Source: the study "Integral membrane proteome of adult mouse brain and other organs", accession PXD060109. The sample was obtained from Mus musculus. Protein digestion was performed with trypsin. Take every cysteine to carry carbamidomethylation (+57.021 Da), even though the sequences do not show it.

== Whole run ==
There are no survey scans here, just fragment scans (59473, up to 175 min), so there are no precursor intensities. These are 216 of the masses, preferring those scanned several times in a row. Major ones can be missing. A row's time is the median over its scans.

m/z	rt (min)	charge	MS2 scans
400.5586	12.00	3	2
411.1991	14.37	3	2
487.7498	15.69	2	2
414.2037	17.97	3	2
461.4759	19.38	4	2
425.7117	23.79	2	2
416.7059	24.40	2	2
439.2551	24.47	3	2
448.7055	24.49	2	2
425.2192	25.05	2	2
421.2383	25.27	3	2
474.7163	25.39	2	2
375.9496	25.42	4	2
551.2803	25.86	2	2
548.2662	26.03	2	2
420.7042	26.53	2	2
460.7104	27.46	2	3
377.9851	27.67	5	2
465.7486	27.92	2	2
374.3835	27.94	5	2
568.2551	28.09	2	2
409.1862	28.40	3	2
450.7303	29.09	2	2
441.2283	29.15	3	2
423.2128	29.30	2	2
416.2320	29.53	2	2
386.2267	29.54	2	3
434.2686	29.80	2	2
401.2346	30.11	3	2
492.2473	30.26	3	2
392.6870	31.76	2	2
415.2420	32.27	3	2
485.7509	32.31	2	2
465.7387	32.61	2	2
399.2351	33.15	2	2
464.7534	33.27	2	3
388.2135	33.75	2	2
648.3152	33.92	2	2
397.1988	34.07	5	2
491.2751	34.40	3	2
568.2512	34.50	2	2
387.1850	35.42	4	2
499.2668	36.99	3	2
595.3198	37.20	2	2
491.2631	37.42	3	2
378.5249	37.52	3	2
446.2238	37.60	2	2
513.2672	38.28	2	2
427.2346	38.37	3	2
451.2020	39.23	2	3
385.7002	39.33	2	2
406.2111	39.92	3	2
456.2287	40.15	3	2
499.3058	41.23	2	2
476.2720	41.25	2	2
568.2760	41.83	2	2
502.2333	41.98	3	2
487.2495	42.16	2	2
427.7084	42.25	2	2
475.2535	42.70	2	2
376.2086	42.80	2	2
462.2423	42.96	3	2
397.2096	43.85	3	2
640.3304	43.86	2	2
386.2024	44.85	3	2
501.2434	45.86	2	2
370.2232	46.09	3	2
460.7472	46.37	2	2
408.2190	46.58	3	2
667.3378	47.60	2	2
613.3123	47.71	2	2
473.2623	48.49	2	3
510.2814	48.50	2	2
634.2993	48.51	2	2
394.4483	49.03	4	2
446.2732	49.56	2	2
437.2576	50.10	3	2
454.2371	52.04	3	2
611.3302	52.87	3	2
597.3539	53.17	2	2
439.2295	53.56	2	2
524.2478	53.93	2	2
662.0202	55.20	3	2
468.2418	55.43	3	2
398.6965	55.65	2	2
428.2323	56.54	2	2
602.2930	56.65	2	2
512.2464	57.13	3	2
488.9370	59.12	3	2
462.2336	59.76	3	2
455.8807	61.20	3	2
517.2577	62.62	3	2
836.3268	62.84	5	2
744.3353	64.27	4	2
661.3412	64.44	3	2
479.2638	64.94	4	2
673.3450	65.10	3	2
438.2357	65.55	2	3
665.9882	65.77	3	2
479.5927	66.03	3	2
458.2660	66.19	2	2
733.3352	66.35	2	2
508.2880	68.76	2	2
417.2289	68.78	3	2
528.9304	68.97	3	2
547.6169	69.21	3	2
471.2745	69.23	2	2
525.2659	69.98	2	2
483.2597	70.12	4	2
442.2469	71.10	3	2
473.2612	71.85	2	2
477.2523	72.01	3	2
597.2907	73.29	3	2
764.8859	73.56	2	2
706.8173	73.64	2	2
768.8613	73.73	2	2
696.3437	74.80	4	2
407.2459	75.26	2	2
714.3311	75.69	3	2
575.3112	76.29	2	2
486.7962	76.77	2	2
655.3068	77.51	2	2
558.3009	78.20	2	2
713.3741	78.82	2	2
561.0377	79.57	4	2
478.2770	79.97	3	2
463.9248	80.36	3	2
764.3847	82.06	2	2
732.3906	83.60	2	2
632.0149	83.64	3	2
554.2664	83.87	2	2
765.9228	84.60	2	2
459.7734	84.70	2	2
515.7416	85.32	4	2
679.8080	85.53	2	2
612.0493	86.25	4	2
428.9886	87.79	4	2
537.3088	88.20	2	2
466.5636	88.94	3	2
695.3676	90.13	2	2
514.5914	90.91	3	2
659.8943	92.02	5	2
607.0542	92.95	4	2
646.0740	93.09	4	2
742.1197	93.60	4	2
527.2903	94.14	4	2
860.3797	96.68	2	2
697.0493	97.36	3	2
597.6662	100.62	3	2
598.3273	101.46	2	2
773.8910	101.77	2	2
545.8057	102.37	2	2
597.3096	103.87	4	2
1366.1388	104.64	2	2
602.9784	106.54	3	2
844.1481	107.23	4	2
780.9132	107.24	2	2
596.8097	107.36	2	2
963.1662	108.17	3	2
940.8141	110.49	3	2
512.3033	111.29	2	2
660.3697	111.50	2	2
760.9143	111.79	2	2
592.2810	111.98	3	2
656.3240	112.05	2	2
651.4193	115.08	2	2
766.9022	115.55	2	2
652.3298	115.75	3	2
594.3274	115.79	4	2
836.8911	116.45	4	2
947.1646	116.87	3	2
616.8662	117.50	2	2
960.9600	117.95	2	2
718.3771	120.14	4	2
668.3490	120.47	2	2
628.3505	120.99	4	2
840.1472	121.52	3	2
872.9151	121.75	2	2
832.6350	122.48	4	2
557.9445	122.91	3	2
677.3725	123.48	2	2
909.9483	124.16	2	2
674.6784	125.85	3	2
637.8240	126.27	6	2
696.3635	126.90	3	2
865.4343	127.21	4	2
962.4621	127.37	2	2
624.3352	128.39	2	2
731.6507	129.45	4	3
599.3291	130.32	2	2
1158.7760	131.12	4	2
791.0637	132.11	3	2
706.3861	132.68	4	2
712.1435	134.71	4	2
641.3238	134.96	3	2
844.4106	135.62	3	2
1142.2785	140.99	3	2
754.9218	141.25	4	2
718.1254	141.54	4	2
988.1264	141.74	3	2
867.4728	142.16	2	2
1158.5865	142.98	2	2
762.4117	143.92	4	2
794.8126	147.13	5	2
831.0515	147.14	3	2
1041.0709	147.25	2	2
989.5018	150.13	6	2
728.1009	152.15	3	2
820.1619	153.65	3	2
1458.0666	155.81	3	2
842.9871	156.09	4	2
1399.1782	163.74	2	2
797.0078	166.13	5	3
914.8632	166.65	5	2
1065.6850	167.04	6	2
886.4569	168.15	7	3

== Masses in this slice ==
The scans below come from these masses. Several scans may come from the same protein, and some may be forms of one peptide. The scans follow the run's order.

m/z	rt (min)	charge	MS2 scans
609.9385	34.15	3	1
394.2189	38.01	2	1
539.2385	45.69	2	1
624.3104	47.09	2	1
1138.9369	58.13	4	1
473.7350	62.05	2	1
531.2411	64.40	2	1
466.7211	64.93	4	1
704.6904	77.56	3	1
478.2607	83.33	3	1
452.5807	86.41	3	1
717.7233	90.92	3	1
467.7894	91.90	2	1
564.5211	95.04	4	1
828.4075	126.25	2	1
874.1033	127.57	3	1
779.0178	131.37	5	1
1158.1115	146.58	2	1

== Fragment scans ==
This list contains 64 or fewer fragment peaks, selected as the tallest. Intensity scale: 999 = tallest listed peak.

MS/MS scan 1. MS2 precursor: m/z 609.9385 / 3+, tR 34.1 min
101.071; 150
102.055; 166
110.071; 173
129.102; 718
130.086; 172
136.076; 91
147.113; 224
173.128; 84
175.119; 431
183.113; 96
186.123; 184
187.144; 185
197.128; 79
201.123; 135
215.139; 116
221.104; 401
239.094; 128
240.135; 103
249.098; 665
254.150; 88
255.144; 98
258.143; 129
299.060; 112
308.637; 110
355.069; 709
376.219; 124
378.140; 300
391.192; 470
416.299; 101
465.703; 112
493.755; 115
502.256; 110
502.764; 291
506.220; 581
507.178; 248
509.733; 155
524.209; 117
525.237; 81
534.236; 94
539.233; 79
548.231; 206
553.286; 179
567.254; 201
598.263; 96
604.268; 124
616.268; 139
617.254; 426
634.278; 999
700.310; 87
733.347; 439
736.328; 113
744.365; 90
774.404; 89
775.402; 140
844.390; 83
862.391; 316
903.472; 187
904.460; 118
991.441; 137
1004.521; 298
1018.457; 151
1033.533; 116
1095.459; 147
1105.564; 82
Call: (-17.03)-QHEEKTTEEVQDTDR, probability 99%
From: Protein OS-9 (Os9, Q8K2C7)
What each peak is:
634.278	y5
249.098	b2
506.220	y4
391.192	y3
733.347	y6
175.119	y1
617.254	y5-NH3
221.104	a2
862.391	y7
378.140	b3
507.178	b4
548.231	b9²⁺
110.071	imm(H)
102.055	imm(E)
101.071	imm(Q)
1095.459	b9
616.268	y5-H2O
991.441	y8
258.143	internal-EK
604.268	prec-NH3³⁺
736.328	b6
308.637	y5-H2O²⁺
240.135	internal-EK-H2O
539.233	b9-H2O²⁺

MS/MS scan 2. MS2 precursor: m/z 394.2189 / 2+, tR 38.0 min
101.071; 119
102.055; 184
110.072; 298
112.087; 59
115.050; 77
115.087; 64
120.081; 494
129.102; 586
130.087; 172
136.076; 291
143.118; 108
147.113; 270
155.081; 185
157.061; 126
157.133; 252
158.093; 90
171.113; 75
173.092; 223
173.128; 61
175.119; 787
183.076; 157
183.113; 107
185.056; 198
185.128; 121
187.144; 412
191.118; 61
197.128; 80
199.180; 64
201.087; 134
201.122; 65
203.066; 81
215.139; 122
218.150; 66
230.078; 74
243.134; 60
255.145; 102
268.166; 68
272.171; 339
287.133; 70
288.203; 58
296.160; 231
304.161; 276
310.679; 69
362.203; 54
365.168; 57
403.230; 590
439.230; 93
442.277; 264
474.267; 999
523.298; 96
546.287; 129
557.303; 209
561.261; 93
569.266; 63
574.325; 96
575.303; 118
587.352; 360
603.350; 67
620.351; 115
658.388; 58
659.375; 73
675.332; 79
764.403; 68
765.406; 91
Call: EALAVER, probability 99%
From: Lon protease homolog, mitochondrial (Lonp1, Q8CGK3)
What each peak is:
474.267	y4
175.119	y1
403.230	y3
587.352	y5
304.161	y2
296.160	b3-H2O
173.092	a2
102.055	a1
183.076	b2-H2O
201.087	b2
158.093	y1-NH3
287.133	y2-NH3
112.087	imm(R-NH3)
658.388	y6

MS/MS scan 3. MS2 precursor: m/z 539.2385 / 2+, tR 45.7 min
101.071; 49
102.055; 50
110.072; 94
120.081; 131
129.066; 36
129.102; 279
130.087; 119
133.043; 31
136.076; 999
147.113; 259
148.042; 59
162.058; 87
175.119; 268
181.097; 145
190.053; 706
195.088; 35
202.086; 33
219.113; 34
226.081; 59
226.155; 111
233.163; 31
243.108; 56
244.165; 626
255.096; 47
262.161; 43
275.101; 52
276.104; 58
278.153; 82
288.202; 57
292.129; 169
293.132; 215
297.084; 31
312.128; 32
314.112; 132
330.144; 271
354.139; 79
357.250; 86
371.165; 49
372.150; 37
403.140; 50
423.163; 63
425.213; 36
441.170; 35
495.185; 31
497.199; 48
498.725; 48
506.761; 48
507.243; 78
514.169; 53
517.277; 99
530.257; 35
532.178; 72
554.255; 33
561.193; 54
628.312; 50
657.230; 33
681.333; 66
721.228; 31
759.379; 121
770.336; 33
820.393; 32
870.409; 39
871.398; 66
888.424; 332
Call: (+42.01)-M(+15.99)ENQCLPK, probability 99%
From: Sodium-dependent phosphate transport protein 1 (Slc17a1, Q61983)
What each peak is:
190.053	b1
244.165	y2
888.424	y7
129.102	y1-H2O
147.113	y1
759.379	y6
130.087	y1-NH3
226.155	y2-H2O
517.277	y4
162.058	a1
357.250	y3
354.139	internal-ENQ-H2O
507.243	prec-CH4SO²⁺
532.178	internal-ENQC
871.398	y7-NH3
561.193	b4
102.055	imm(E)
403.140	internal-NQC
628.312	y5-NH3
101.071	imm(Q)
497.199	b4-CH4SO
255.096	b2-CH4SO
870.409	y7-H2O
372.150	internal-ENQ
657.230	b5-CH4SO
721.228	b5
133.043	imm(C(cam))

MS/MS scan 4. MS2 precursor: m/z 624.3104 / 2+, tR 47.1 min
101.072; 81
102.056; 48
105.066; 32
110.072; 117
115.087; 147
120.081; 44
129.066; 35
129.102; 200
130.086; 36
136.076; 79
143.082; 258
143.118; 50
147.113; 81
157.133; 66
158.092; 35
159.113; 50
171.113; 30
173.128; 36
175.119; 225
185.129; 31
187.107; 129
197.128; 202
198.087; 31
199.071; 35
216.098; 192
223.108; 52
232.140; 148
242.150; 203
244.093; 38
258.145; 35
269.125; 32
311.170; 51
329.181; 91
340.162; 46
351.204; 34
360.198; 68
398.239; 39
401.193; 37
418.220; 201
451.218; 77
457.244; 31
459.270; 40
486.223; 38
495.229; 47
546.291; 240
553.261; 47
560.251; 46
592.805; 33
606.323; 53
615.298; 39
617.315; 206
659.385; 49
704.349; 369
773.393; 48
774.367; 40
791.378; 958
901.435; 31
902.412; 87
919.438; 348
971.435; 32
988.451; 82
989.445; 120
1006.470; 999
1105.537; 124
Call: AAVSQSSAQWGR, probability 99%
From: Prostaglandin E2 receptor EP3 subtype (Ptger3, P30557)
What each peak is:
1006.470	y9
791.378	y7
704.349	y6
919.438	y8
143.082	b2
175.119	y1
617.315	y5
242.150	b3
418.220	y3
216.098	internal-SQ
232.140	y2
115.087	a2
187.107	internal-VS
1105.537	y10
989.445	y9-NH3
329.181	b4
902.412	y8-NH3
988.451	y9-H2O
101.072	imm(Q)
451.218	y8-H2O²⁺
311.170	b4-H2O
159.113	internal-VS-CO
143.118	internal-AV-CO
495.229	y9-NH3²⁺
615.298	prec-H2O²⁺
401.193	y3-NH3
258.145	internal-AVS
158.092	y1-NH3
198.087	internal-SQ-H2O
457.244	b5
901.435	y8-H2O
171.113	internal-AV

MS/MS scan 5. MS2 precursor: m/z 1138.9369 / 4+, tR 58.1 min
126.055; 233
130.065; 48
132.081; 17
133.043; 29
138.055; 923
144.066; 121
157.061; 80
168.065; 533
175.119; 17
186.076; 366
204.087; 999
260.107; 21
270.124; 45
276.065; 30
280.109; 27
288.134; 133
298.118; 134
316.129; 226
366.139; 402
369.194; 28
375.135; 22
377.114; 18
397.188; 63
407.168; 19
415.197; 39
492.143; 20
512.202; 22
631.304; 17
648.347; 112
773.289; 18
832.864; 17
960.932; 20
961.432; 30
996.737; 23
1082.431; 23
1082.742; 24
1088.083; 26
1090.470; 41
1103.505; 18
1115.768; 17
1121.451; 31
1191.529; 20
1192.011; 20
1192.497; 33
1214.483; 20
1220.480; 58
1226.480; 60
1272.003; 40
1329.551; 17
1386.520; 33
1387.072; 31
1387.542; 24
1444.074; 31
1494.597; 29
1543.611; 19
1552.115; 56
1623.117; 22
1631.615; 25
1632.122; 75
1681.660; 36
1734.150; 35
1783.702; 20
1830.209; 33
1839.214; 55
Call: unknown

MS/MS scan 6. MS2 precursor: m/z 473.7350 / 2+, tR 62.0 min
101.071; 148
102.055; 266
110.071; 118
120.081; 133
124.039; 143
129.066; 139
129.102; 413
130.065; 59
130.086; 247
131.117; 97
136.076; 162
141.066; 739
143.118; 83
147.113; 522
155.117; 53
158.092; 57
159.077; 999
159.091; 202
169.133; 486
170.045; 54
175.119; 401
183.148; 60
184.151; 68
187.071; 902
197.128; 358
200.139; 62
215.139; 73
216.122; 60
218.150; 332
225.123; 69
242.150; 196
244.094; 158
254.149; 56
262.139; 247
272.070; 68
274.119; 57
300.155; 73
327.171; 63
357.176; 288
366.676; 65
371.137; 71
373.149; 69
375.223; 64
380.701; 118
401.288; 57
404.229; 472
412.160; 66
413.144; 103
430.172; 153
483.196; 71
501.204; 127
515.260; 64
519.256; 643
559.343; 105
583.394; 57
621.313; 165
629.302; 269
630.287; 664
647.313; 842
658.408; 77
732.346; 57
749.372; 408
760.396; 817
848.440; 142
Call: GEIQDWAK, probability 99%
From: Sodium-dependent phosphate transport protein 1 (Slc17a1, Q61983)
What each peak is:
159.077	a2
187.071	b2
647.313	y5
760.396	y6
630.287	y5-NH3
519.256	y4
147.113	y1
404.229	y3
129.102	y1-H2O
218.150	y2
357.176	internal-IQD
629.302	y5-H2O
102.055	imm(E)
130.086	y1-NH3
159.091	imm(W)
242.150	internal-IQ
244.094	internal-QD
430.172	internal-QDW
101.071	imm(Q)
380.701	y6²⁺
300.155	b3
373.149	internal-DWA
200.139	y2-H2O

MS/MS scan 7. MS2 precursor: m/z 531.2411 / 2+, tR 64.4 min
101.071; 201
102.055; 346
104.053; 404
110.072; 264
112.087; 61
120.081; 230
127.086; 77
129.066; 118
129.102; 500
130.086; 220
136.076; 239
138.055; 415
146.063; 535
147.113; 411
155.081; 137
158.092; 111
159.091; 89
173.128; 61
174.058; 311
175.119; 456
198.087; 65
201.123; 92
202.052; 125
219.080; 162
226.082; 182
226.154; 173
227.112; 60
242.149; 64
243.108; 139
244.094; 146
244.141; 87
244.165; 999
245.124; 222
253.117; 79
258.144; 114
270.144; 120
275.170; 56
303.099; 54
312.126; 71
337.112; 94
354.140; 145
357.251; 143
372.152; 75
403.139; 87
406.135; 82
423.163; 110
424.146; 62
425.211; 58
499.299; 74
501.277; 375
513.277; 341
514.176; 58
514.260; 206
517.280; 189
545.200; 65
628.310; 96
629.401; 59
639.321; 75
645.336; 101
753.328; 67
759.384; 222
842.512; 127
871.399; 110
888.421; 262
Against scan 3, this peptide measures about 15.99 Da lighter. The peaks in common include scan 3's y1, y2, y3, y4, y6 and y7. Shifted by that mass: that scan's b1 to 174.058, b4 to 545.200.
Call: (+42.01)-MENQCLPK, probability 99%
From: Sodium-dependent phosphate transport protein 1 (Slc17a1, Q61983)
What each peak is:
244.165	y2
146.063	a1
129.102	y1-H2O
147.113	y1
104.053	imm(M)
102.055	imm(E)
174.058	b1
888.421	y7
759.384	y6
130.086	y1-NH3
101.071	imm(Q)
517.280	y4
226.154	y2-H2O
354.140	internal-ENQ-H2O
357.251	y3
871.399	y7-NH3
645.336	y5
628.310	y5-NH3
403.139	internal-NQC
372.152	internal-ENQ
545.200	b4
303.099	b2

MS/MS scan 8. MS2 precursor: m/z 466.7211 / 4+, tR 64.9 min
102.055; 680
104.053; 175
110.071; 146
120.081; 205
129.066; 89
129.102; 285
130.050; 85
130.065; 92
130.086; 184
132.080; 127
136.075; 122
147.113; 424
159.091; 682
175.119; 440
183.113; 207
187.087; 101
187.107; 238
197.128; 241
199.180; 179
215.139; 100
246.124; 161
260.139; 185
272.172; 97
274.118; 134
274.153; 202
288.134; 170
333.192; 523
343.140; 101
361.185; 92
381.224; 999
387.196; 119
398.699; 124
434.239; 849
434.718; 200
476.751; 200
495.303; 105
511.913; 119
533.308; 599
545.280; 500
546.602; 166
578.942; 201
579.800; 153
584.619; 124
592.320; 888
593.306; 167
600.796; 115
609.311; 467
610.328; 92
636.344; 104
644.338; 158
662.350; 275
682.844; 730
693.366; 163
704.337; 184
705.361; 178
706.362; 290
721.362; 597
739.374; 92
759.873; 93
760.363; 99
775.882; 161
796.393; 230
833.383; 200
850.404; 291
Call: no confident match
Some peaks fit a peptide that may have been co-isolated: ELRPNEEVTWK, 3+, precursor 467.58. Ions: y1 147.113, y2 333.192, y3 434.239, y4 533.308, b5 610.328, y5 662.350, b6 739.374

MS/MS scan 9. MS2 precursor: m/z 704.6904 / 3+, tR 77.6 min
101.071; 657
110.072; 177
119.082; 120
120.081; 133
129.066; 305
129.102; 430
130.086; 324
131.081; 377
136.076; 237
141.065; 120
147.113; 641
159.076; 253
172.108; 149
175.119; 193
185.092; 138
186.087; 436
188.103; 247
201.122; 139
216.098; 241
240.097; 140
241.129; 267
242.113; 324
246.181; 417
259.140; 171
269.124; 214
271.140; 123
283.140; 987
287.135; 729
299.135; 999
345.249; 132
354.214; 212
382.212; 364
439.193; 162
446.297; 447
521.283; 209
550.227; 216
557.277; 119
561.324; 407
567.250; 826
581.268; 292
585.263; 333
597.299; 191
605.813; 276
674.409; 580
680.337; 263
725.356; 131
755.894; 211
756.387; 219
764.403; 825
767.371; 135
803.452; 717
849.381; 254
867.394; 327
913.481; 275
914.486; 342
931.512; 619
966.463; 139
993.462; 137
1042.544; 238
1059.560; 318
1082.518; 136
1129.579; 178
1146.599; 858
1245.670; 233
Call: GAGTP(+15.99)GQPGQVSQQELDTVVK, probability 70%; or none of these, probability 30%
From: Protein ERGIC-53 (Lman1, Q9D0F3), if the peptide is right
What each peak is:
299.135	internal-P(+15.99)GQ
283.140	internal-GQP
1146.599	y10
567.250	b7-H2O
764.403	y14²⁺
287.135	b4
803.452	y7
101.071	a2
147.113	y1
931.512	y8
674.409	y6
446.297	y4
186.087	b3
129.102	y1-H2O
246.181	y2
561.324	y5
131.081	internal-GT-CO
914.486	y8-NH3
585.263	b7
867.394	b10
130.086	y1-NH3
1059.560	y9
129.066	b2
581.268	internal-P(+15.99)GQPGQ
849.381	b10-H2O
159.076	internal-GT
188.103	internal-SQ-CO
216.098	internal-SQ
1042.544	y9-NH3
1245.670	y11
269.124	b4-H2O
755.894	y14-NH3²⁺
521.283	y9-H2O²⁺
597.299	internal-PGQVSQ
1129.579	y10-NH3
259.140	a4
439.193	b6-H2O
966.463	b11
201.122	internal-TV
345.249	y3
141.065	internal-GT-H2O

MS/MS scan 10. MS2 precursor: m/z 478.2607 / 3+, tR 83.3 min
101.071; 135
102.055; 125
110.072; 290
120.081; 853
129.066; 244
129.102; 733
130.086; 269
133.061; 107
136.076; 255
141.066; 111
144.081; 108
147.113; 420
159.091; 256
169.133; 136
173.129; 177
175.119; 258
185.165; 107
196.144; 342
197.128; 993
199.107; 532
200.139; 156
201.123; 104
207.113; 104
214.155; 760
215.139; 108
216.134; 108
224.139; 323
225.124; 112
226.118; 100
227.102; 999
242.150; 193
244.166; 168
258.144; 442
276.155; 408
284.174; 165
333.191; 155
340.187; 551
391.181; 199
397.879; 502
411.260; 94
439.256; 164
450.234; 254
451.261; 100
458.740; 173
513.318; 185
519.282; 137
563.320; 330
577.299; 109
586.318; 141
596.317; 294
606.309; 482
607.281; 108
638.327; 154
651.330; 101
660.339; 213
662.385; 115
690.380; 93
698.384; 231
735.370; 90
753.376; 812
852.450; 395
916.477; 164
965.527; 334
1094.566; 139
Call: QLPEIVFSKDEK, probability 99%
From: Protein GPR107 (Gpr107, Q8BUV8)
What each peak is:
227.102	internal-PE
120.081	imm(F)
753.376	y6
214.155	a2
129.102	y1-H2O
340.187	internal-LPE
199.107	internal-PE-CO
397.879	y10³⁺
606.309	y5
258.144	y2-H2O
147.113	y1
276.155	y2
852.450	y7
965.527	y8
563.320	b5-H2O
224.139	b2-H2O
596.317	y10²⁺
130.086	y1-NH3
450.234	b4-H2O
391.181	y3
242.150	b2
439.256	internal-PEIV
1094.566	y9
519.282	y4
101.071	a1
102.055	imm(E)
662.385	b6-H2O
225.124	b2-NH3
216.134	internal-SK
735.370	y6-H2O

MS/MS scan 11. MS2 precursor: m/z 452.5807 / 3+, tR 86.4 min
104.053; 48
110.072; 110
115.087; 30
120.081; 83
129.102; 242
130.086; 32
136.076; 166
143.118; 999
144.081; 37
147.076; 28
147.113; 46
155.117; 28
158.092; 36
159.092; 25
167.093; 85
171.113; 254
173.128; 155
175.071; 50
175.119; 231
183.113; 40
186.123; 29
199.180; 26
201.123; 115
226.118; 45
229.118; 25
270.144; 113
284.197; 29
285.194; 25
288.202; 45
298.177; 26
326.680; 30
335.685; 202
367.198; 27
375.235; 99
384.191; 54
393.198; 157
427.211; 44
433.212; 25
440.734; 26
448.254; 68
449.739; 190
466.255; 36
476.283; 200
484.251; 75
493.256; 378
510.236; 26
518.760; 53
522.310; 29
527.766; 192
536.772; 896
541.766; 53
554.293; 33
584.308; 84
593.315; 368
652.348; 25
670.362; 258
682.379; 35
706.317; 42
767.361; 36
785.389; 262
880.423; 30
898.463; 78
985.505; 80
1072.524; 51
Call: VALQALGVADGGER, probability 60%; or none of these, probability 40%
From: Phosphatidylinositol 3-kinase regulatory subunit beta (Pik3r2, O08908), if the peptide is right
What each peak is:
143.118	a2
536.772	y11²⁺
593.315	y12²⁺
171.113	b2
175.119	y1
527.766	y11-H2O²⁺
584.308	y12-H2O²⁺
158.092	y1-NH3
284.197	b3

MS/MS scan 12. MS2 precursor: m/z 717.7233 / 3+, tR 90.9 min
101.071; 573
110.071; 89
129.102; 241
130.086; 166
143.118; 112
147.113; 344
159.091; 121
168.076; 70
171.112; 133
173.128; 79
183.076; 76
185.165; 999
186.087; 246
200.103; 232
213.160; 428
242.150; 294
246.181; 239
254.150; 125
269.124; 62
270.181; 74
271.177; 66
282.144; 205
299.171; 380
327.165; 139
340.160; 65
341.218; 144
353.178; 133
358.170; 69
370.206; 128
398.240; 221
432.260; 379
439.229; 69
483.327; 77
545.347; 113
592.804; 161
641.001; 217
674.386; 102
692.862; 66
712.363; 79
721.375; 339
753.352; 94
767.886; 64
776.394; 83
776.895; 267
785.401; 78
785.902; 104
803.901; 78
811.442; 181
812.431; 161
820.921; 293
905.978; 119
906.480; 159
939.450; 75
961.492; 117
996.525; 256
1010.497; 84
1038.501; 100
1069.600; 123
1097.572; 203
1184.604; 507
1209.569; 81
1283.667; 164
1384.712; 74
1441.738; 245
Call: VLQGIAQGTVSTGQHEIWVK, probability 99%
From: Sodium-dependent phosphate transport protein 1 (Slc17a1, Q61983)
What each peak is:
185.165	a2
101.071	imm(Q)
1184.604	y10
213.160	b2
299.171	internal-LQG
432.260	y3
147.113	y1
721.375	y13²⁺
242.150	internal-LQ
820.921	y15²⁺
776.895	y14-NH3²⁺
996.525	y8
186.087	internal-QG
1441.738	y13
129.102	y1-H2O
246.181	y2
200.103	internal-AQ
398.240	b4
1097.572	y9
811.442	y6
130.086	y1-NH3
1283.667	y11
592.804	y10²⁺
906.480	y17²⁺ 13C
341.218	b3
171.112	internal-GI
370.206	internal-QGIA
159.091	imm(W)
905.978	y17²⁺
961.492	y18-NH3²⁺
545.347	y4
143.118	internal-GI-CO
785.902	y14²⁺ 13C
674.386	y5
110.071	imm(H)
776.394	y14-H2O²⁺
712.363	y13-H2O²⁺
803.901	b16²⁺
785.401	y14²⁺
1384.712	y12
358.170	internal-AQGT
692.862	y12²⁺

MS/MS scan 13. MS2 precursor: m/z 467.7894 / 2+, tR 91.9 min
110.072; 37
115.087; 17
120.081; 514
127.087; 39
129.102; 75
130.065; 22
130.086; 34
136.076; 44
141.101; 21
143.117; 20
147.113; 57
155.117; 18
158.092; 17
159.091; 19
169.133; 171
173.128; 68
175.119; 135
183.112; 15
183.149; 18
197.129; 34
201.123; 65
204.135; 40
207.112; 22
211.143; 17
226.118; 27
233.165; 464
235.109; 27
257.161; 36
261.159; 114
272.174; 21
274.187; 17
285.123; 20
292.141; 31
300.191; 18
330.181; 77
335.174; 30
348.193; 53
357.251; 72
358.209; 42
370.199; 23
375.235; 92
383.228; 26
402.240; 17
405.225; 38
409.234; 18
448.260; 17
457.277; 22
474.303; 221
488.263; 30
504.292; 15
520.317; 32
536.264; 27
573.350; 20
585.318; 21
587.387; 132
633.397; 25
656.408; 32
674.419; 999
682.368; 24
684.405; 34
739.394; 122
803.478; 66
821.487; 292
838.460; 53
Call: IFSIVTVR, probability 99%
From: Sodium-dependent phosphate transport protein 1 (Slc17a1, Q61983)
What each peak is:
674.419	y6
120.081	imm(F)
233.165	a2
821.487	y7
474.303	y4
175.119	y1
587.387	y5
261.159	b2
375.235	y3
330.181	b3-H2O
173.128	internal-SI-CO
803.478	y7-H2O
201.123	internal-SI
348.193	b3
358.209	y3-NH3
257.161	y2-NH3
656.408	y6-H2O
235.109	internal-FS
207.112	internal-FS-CO
457.277	y4-NH3
300.191	internal-SIV
158.092	y1-NH3
402.240	y7-H2O²⁺
274.187	y2
183.112	internal-SI-H2O

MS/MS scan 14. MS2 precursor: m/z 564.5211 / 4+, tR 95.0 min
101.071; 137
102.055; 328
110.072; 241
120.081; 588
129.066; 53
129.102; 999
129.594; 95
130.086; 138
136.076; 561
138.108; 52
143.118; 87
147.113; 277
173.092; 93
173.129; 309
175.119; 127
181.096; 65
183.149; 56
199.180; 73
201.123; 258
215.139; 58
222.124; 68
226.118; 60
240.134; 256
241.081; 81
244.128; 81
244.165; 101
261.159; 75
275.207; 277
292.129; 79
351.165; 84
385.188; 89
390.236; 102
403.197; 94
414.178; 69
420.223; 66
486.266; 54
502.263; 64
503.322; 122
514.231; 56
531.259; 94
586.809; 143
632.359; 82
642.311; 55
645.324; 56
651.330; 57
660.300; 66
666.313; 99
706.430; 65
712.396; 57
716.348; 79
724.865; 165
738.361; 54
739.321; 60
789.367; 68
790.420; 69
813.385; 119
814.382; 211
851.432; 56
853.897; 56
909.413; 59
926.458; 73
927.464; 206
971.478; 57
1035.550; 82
Call: EKYQEEFEHFQQELDKK, probability 99%
From: Protein ERGIC-53 (Lman1, Q9D0F3)
What each peak is:
129.102	y1-H2O
120.081	imm(F)
136.076	imm(Y)
102.055	a1
147.113	y1
275.207	y2
240.134	b2-H2O
110.072	imm(H)
724.865	y11²⁺
586.809	y9²⁺
130.086	y1-NH3
101.071	imm(Q)
503.322	y4
390.236	y3
129.594	y2-NH3²⁺
403.197	b3-H2O
531.259	b4-H2O
1035.550	y8
632.359	y5
244.128	internal-DK
716.348	y11-NH3²⁺
292.129	internal-YQ
414.178	internal-FEH
660.300	b5-H2O
420.223	internal-KYQ
739.321	b11-H2O²⁺
651.330	y10²⁺
138.108	y2²⁺

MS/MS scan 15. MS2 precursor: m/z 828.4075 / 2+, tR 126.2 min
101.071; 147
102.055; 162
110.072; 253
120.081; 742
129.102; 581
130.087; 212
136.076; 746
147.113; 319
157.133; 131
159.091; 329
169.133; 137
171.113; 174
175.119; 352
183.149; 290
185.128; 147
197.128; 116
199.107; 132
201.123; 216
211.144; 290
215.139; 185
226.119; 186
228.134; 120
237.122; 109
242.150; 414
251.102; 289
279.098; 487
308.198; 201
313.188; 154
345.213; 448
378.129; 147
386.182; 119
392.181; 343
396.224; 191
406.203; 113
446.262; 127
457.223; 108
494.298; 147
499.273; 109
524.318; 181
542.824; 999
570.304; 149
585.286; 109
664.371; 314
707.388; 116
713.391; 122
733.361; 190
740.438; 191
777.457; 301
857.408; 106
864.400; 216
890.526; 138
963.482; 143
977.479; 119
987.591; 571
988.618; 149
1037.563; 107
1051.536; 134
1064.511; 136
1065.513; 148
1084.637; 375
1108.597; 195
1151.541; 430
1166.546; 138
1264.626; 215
Call: DYIISSLMQQASSGR, probability 99%
From: Sodium-dependent phosphate transport protein 1 (Slc17a1, Q61983)
What each peak is:
136.076	imm(Y)
279.098	b2
1151.541	y11
175.119	y1
392.181	b3
251.102	a2
864.400	y8
1264.626	y12
733.361	y7
1065.513	y10 13C
101.071	imm(Q)
1064.511	y10
977.479	y9
406.203	y4
Likely interfering peptide: LAGAWASEAYTPQGLKPVSTEAPPIIFATPTK, 4+, precursor 828.94. Ions: y1 147.113, b2 185.128, b3 242.150, b4 313.188, y3 345.213, y4 446.262, b6 570.304, b9 857.408, y9 987.591, y10 1084.637

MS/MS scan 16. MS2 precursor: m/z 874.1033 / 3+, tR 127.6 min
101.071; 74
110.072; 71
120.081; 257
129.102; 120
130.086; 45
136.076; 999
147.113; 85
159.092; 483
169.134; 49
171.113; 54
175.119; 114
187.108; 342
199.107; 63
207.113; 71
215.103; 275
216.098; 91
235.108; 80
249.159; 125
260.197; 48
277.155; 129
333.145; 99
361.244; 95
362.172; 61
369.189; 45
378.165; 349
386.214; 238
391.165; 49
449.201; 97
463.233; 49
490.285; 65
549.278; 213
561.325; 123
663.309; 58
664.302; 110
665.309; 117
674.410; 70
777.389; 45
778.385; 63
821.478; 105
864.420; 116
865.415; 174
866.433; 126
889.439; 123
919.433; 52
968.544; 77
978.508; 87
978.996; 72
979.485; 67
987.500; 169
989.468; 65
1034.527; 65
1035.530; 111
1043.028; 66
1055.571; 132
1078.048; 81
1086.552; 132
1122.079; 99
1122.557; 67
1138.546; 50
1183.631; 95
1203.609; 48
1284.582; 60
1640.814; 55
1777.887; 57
Call: DVYAPTPVHDDVQQSFFLAETLK, probability 99%
From: Mannosyl-oligosaccharide 1,2-alpha-mannosidase IB (Man1a2, P39098)
What each peak is:
136.076	imm(Y)
378.165	b3
187.108	a2
215.103	b2
120.081	imm(F)
987.500	y17²⁺
1086.552	y19²⁺
1055.571	y9
561.325	y5
889.439	y15²⁺
129.102	y1-H2O
821.478	y7
1122.079	y20²⁺
449.201	b4
1183.631	y10
361.244	y3
216.098	internal-QS
978.508	y17-H2O²⁺
147.113	y1
1078.048	y19-NH3²⁺
235.108	internal-YA
968.544	y8
101.071	imm(Q)
978.996	y17-NH3²⁺
207.113	internal-YA-CO
110.072	imm(H)
674.410	y6
490.285	y4
199.107	internal-PT
663.309	internal-PVHDDV
1777.887	y15
1640.814	y14
171.113	internal-PT-CO
260.197	y2
1203.609	y21²⁺
130.086	y1-NH3

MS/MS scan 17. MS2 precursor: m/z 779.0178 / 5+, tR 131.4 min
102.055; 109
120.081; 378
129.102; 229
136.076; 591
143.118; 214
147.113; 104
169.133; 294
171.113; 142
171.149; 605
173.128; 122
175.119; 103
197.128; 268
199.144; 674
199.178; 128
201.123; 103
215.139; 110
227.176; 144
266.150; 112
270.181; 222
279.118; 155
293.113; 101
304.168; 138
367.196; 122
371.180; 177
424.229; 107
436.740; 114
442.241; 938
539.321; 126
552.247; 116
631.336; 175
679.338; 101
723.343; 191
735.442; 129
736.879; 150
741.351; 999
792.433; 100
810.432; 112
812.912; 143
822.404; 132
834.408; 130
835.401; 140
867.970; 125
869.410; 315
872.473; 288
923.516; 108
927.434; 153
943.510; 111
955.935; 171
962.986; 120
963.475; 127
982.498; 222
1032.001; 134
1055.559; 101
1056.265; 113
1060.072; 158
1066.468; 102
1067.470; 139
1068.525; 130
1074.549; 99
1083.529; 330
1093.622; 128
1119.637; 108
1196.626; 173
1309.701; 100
Call: unassigned

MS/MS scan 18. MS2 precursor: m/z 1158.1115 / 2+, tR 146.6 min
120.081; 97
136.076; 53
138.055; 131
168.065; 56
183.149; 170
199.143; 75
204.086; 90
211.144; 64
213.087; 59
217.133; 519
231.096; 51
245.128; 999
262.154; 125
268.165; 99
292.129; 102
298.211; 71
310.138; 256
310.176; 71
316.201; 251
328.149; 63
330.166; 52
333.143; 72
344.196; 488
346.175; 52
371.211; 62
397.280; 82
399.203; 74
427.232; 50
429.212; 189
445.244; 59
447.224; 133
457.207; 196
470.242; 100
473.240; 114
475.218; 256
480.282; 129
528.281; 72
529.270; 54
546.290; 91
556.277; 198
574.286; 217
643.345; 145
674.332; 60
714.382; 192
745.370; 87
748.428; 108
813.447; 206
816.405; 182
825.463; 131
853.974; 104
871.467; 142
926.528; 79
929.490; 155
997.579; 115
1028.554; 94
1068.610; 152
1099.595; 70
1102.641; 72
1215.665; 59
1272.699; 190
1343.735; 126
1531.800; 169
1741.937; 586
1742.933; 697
Call: ETPFVPIGMAGFAAIVAYGLYK, probability 99%
From: HIG1 domain family member 1A, mitochondrial (Higd1a, Q9JLR9)
What each peak is:
1742.933	y17 13C
1741.937	y17
344.196	internal-PFV
310.138	b3-H2O
475.218	b4
574.286	b5
813.447	y7
556.277	b5-H2O
457.207	b4-H2O
714.382	y6
1272.699	y12
1531.800	y15
1068.610	y10
643.345	y5
871.467	y17²⁺
447.224	a4
480.282	y4
1343.735	y13
997.579	y9
292.129	internal-AYG
470.242	internal-PIGMA
268.165	internal-PIG
120.081	imm(F)
546.290	a5
926.528	y8
399.203	internal-PIGM
310.176	y2
328.149	b3
445.244	internal-TPFV
213.087	b2-H2O
1215.665	y11
136.076	imm(Y)
346.175	internal-TPF
231.096	b2

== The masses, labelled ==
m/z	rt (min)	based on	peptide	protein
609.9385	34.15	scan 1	(-17.03)-QHEEKTTEEVQDTDR	Os9
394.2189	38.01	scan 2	EALAVER	Lonp1
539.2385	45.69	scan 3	(+42.01)-M(+15.99)ENQCLPK	Slc17a1
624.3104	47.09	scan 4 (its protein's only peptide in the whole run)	AAVSQSSAQWGR	Ptger3 (rests on one peptide)
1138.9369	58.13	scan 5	unknown	-
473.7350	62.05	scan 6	GEIQDWAK	Slc17a1
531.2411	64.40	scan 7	(+42.01)-MENQCLPK	Slc17a1
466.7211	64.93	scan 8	unknown	-
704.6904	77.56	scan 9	GAGTP(+15.99)GQPGQVSQQELDTVVK (uncertain)	Lman1, if the peptide is right
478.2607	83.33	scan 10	QLPEIVFSKDEK	Gpr107
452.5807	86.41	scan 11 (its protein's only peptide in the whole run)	VALQALGVADGGER (uncertain)	Pik3r2, if the peptide is right (rests on one peptide)
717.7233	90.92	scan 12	VLQGIAQGTVSTGQHEIWVK	Slc17a1
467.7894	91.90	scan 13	IFSIVTVR	Slc17a1
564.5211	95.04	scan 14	EKYQEEFEHFQQELDKK	Lman1
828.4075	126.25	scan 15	DYIISSLMQQASSGR	Slc17a1
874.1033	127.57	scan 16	DVYAPTPVHDDVQQSFFLAETLK	Man1a2
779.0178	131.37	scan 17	unknown	-
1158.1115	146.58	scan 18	ETPFVPIGMAGFAAIVAYGLYK	Higd1a

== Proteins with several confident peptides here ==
- Scans 3, 6, 7, 12, 13 and 15: 5 peptides of Sodium-dependent phosphate transport protein 1 (Slc17a1, Q61983). These scans cover residues 1-8, 139-158, 234-248, 328-335 and 451-458 of its 465 residues.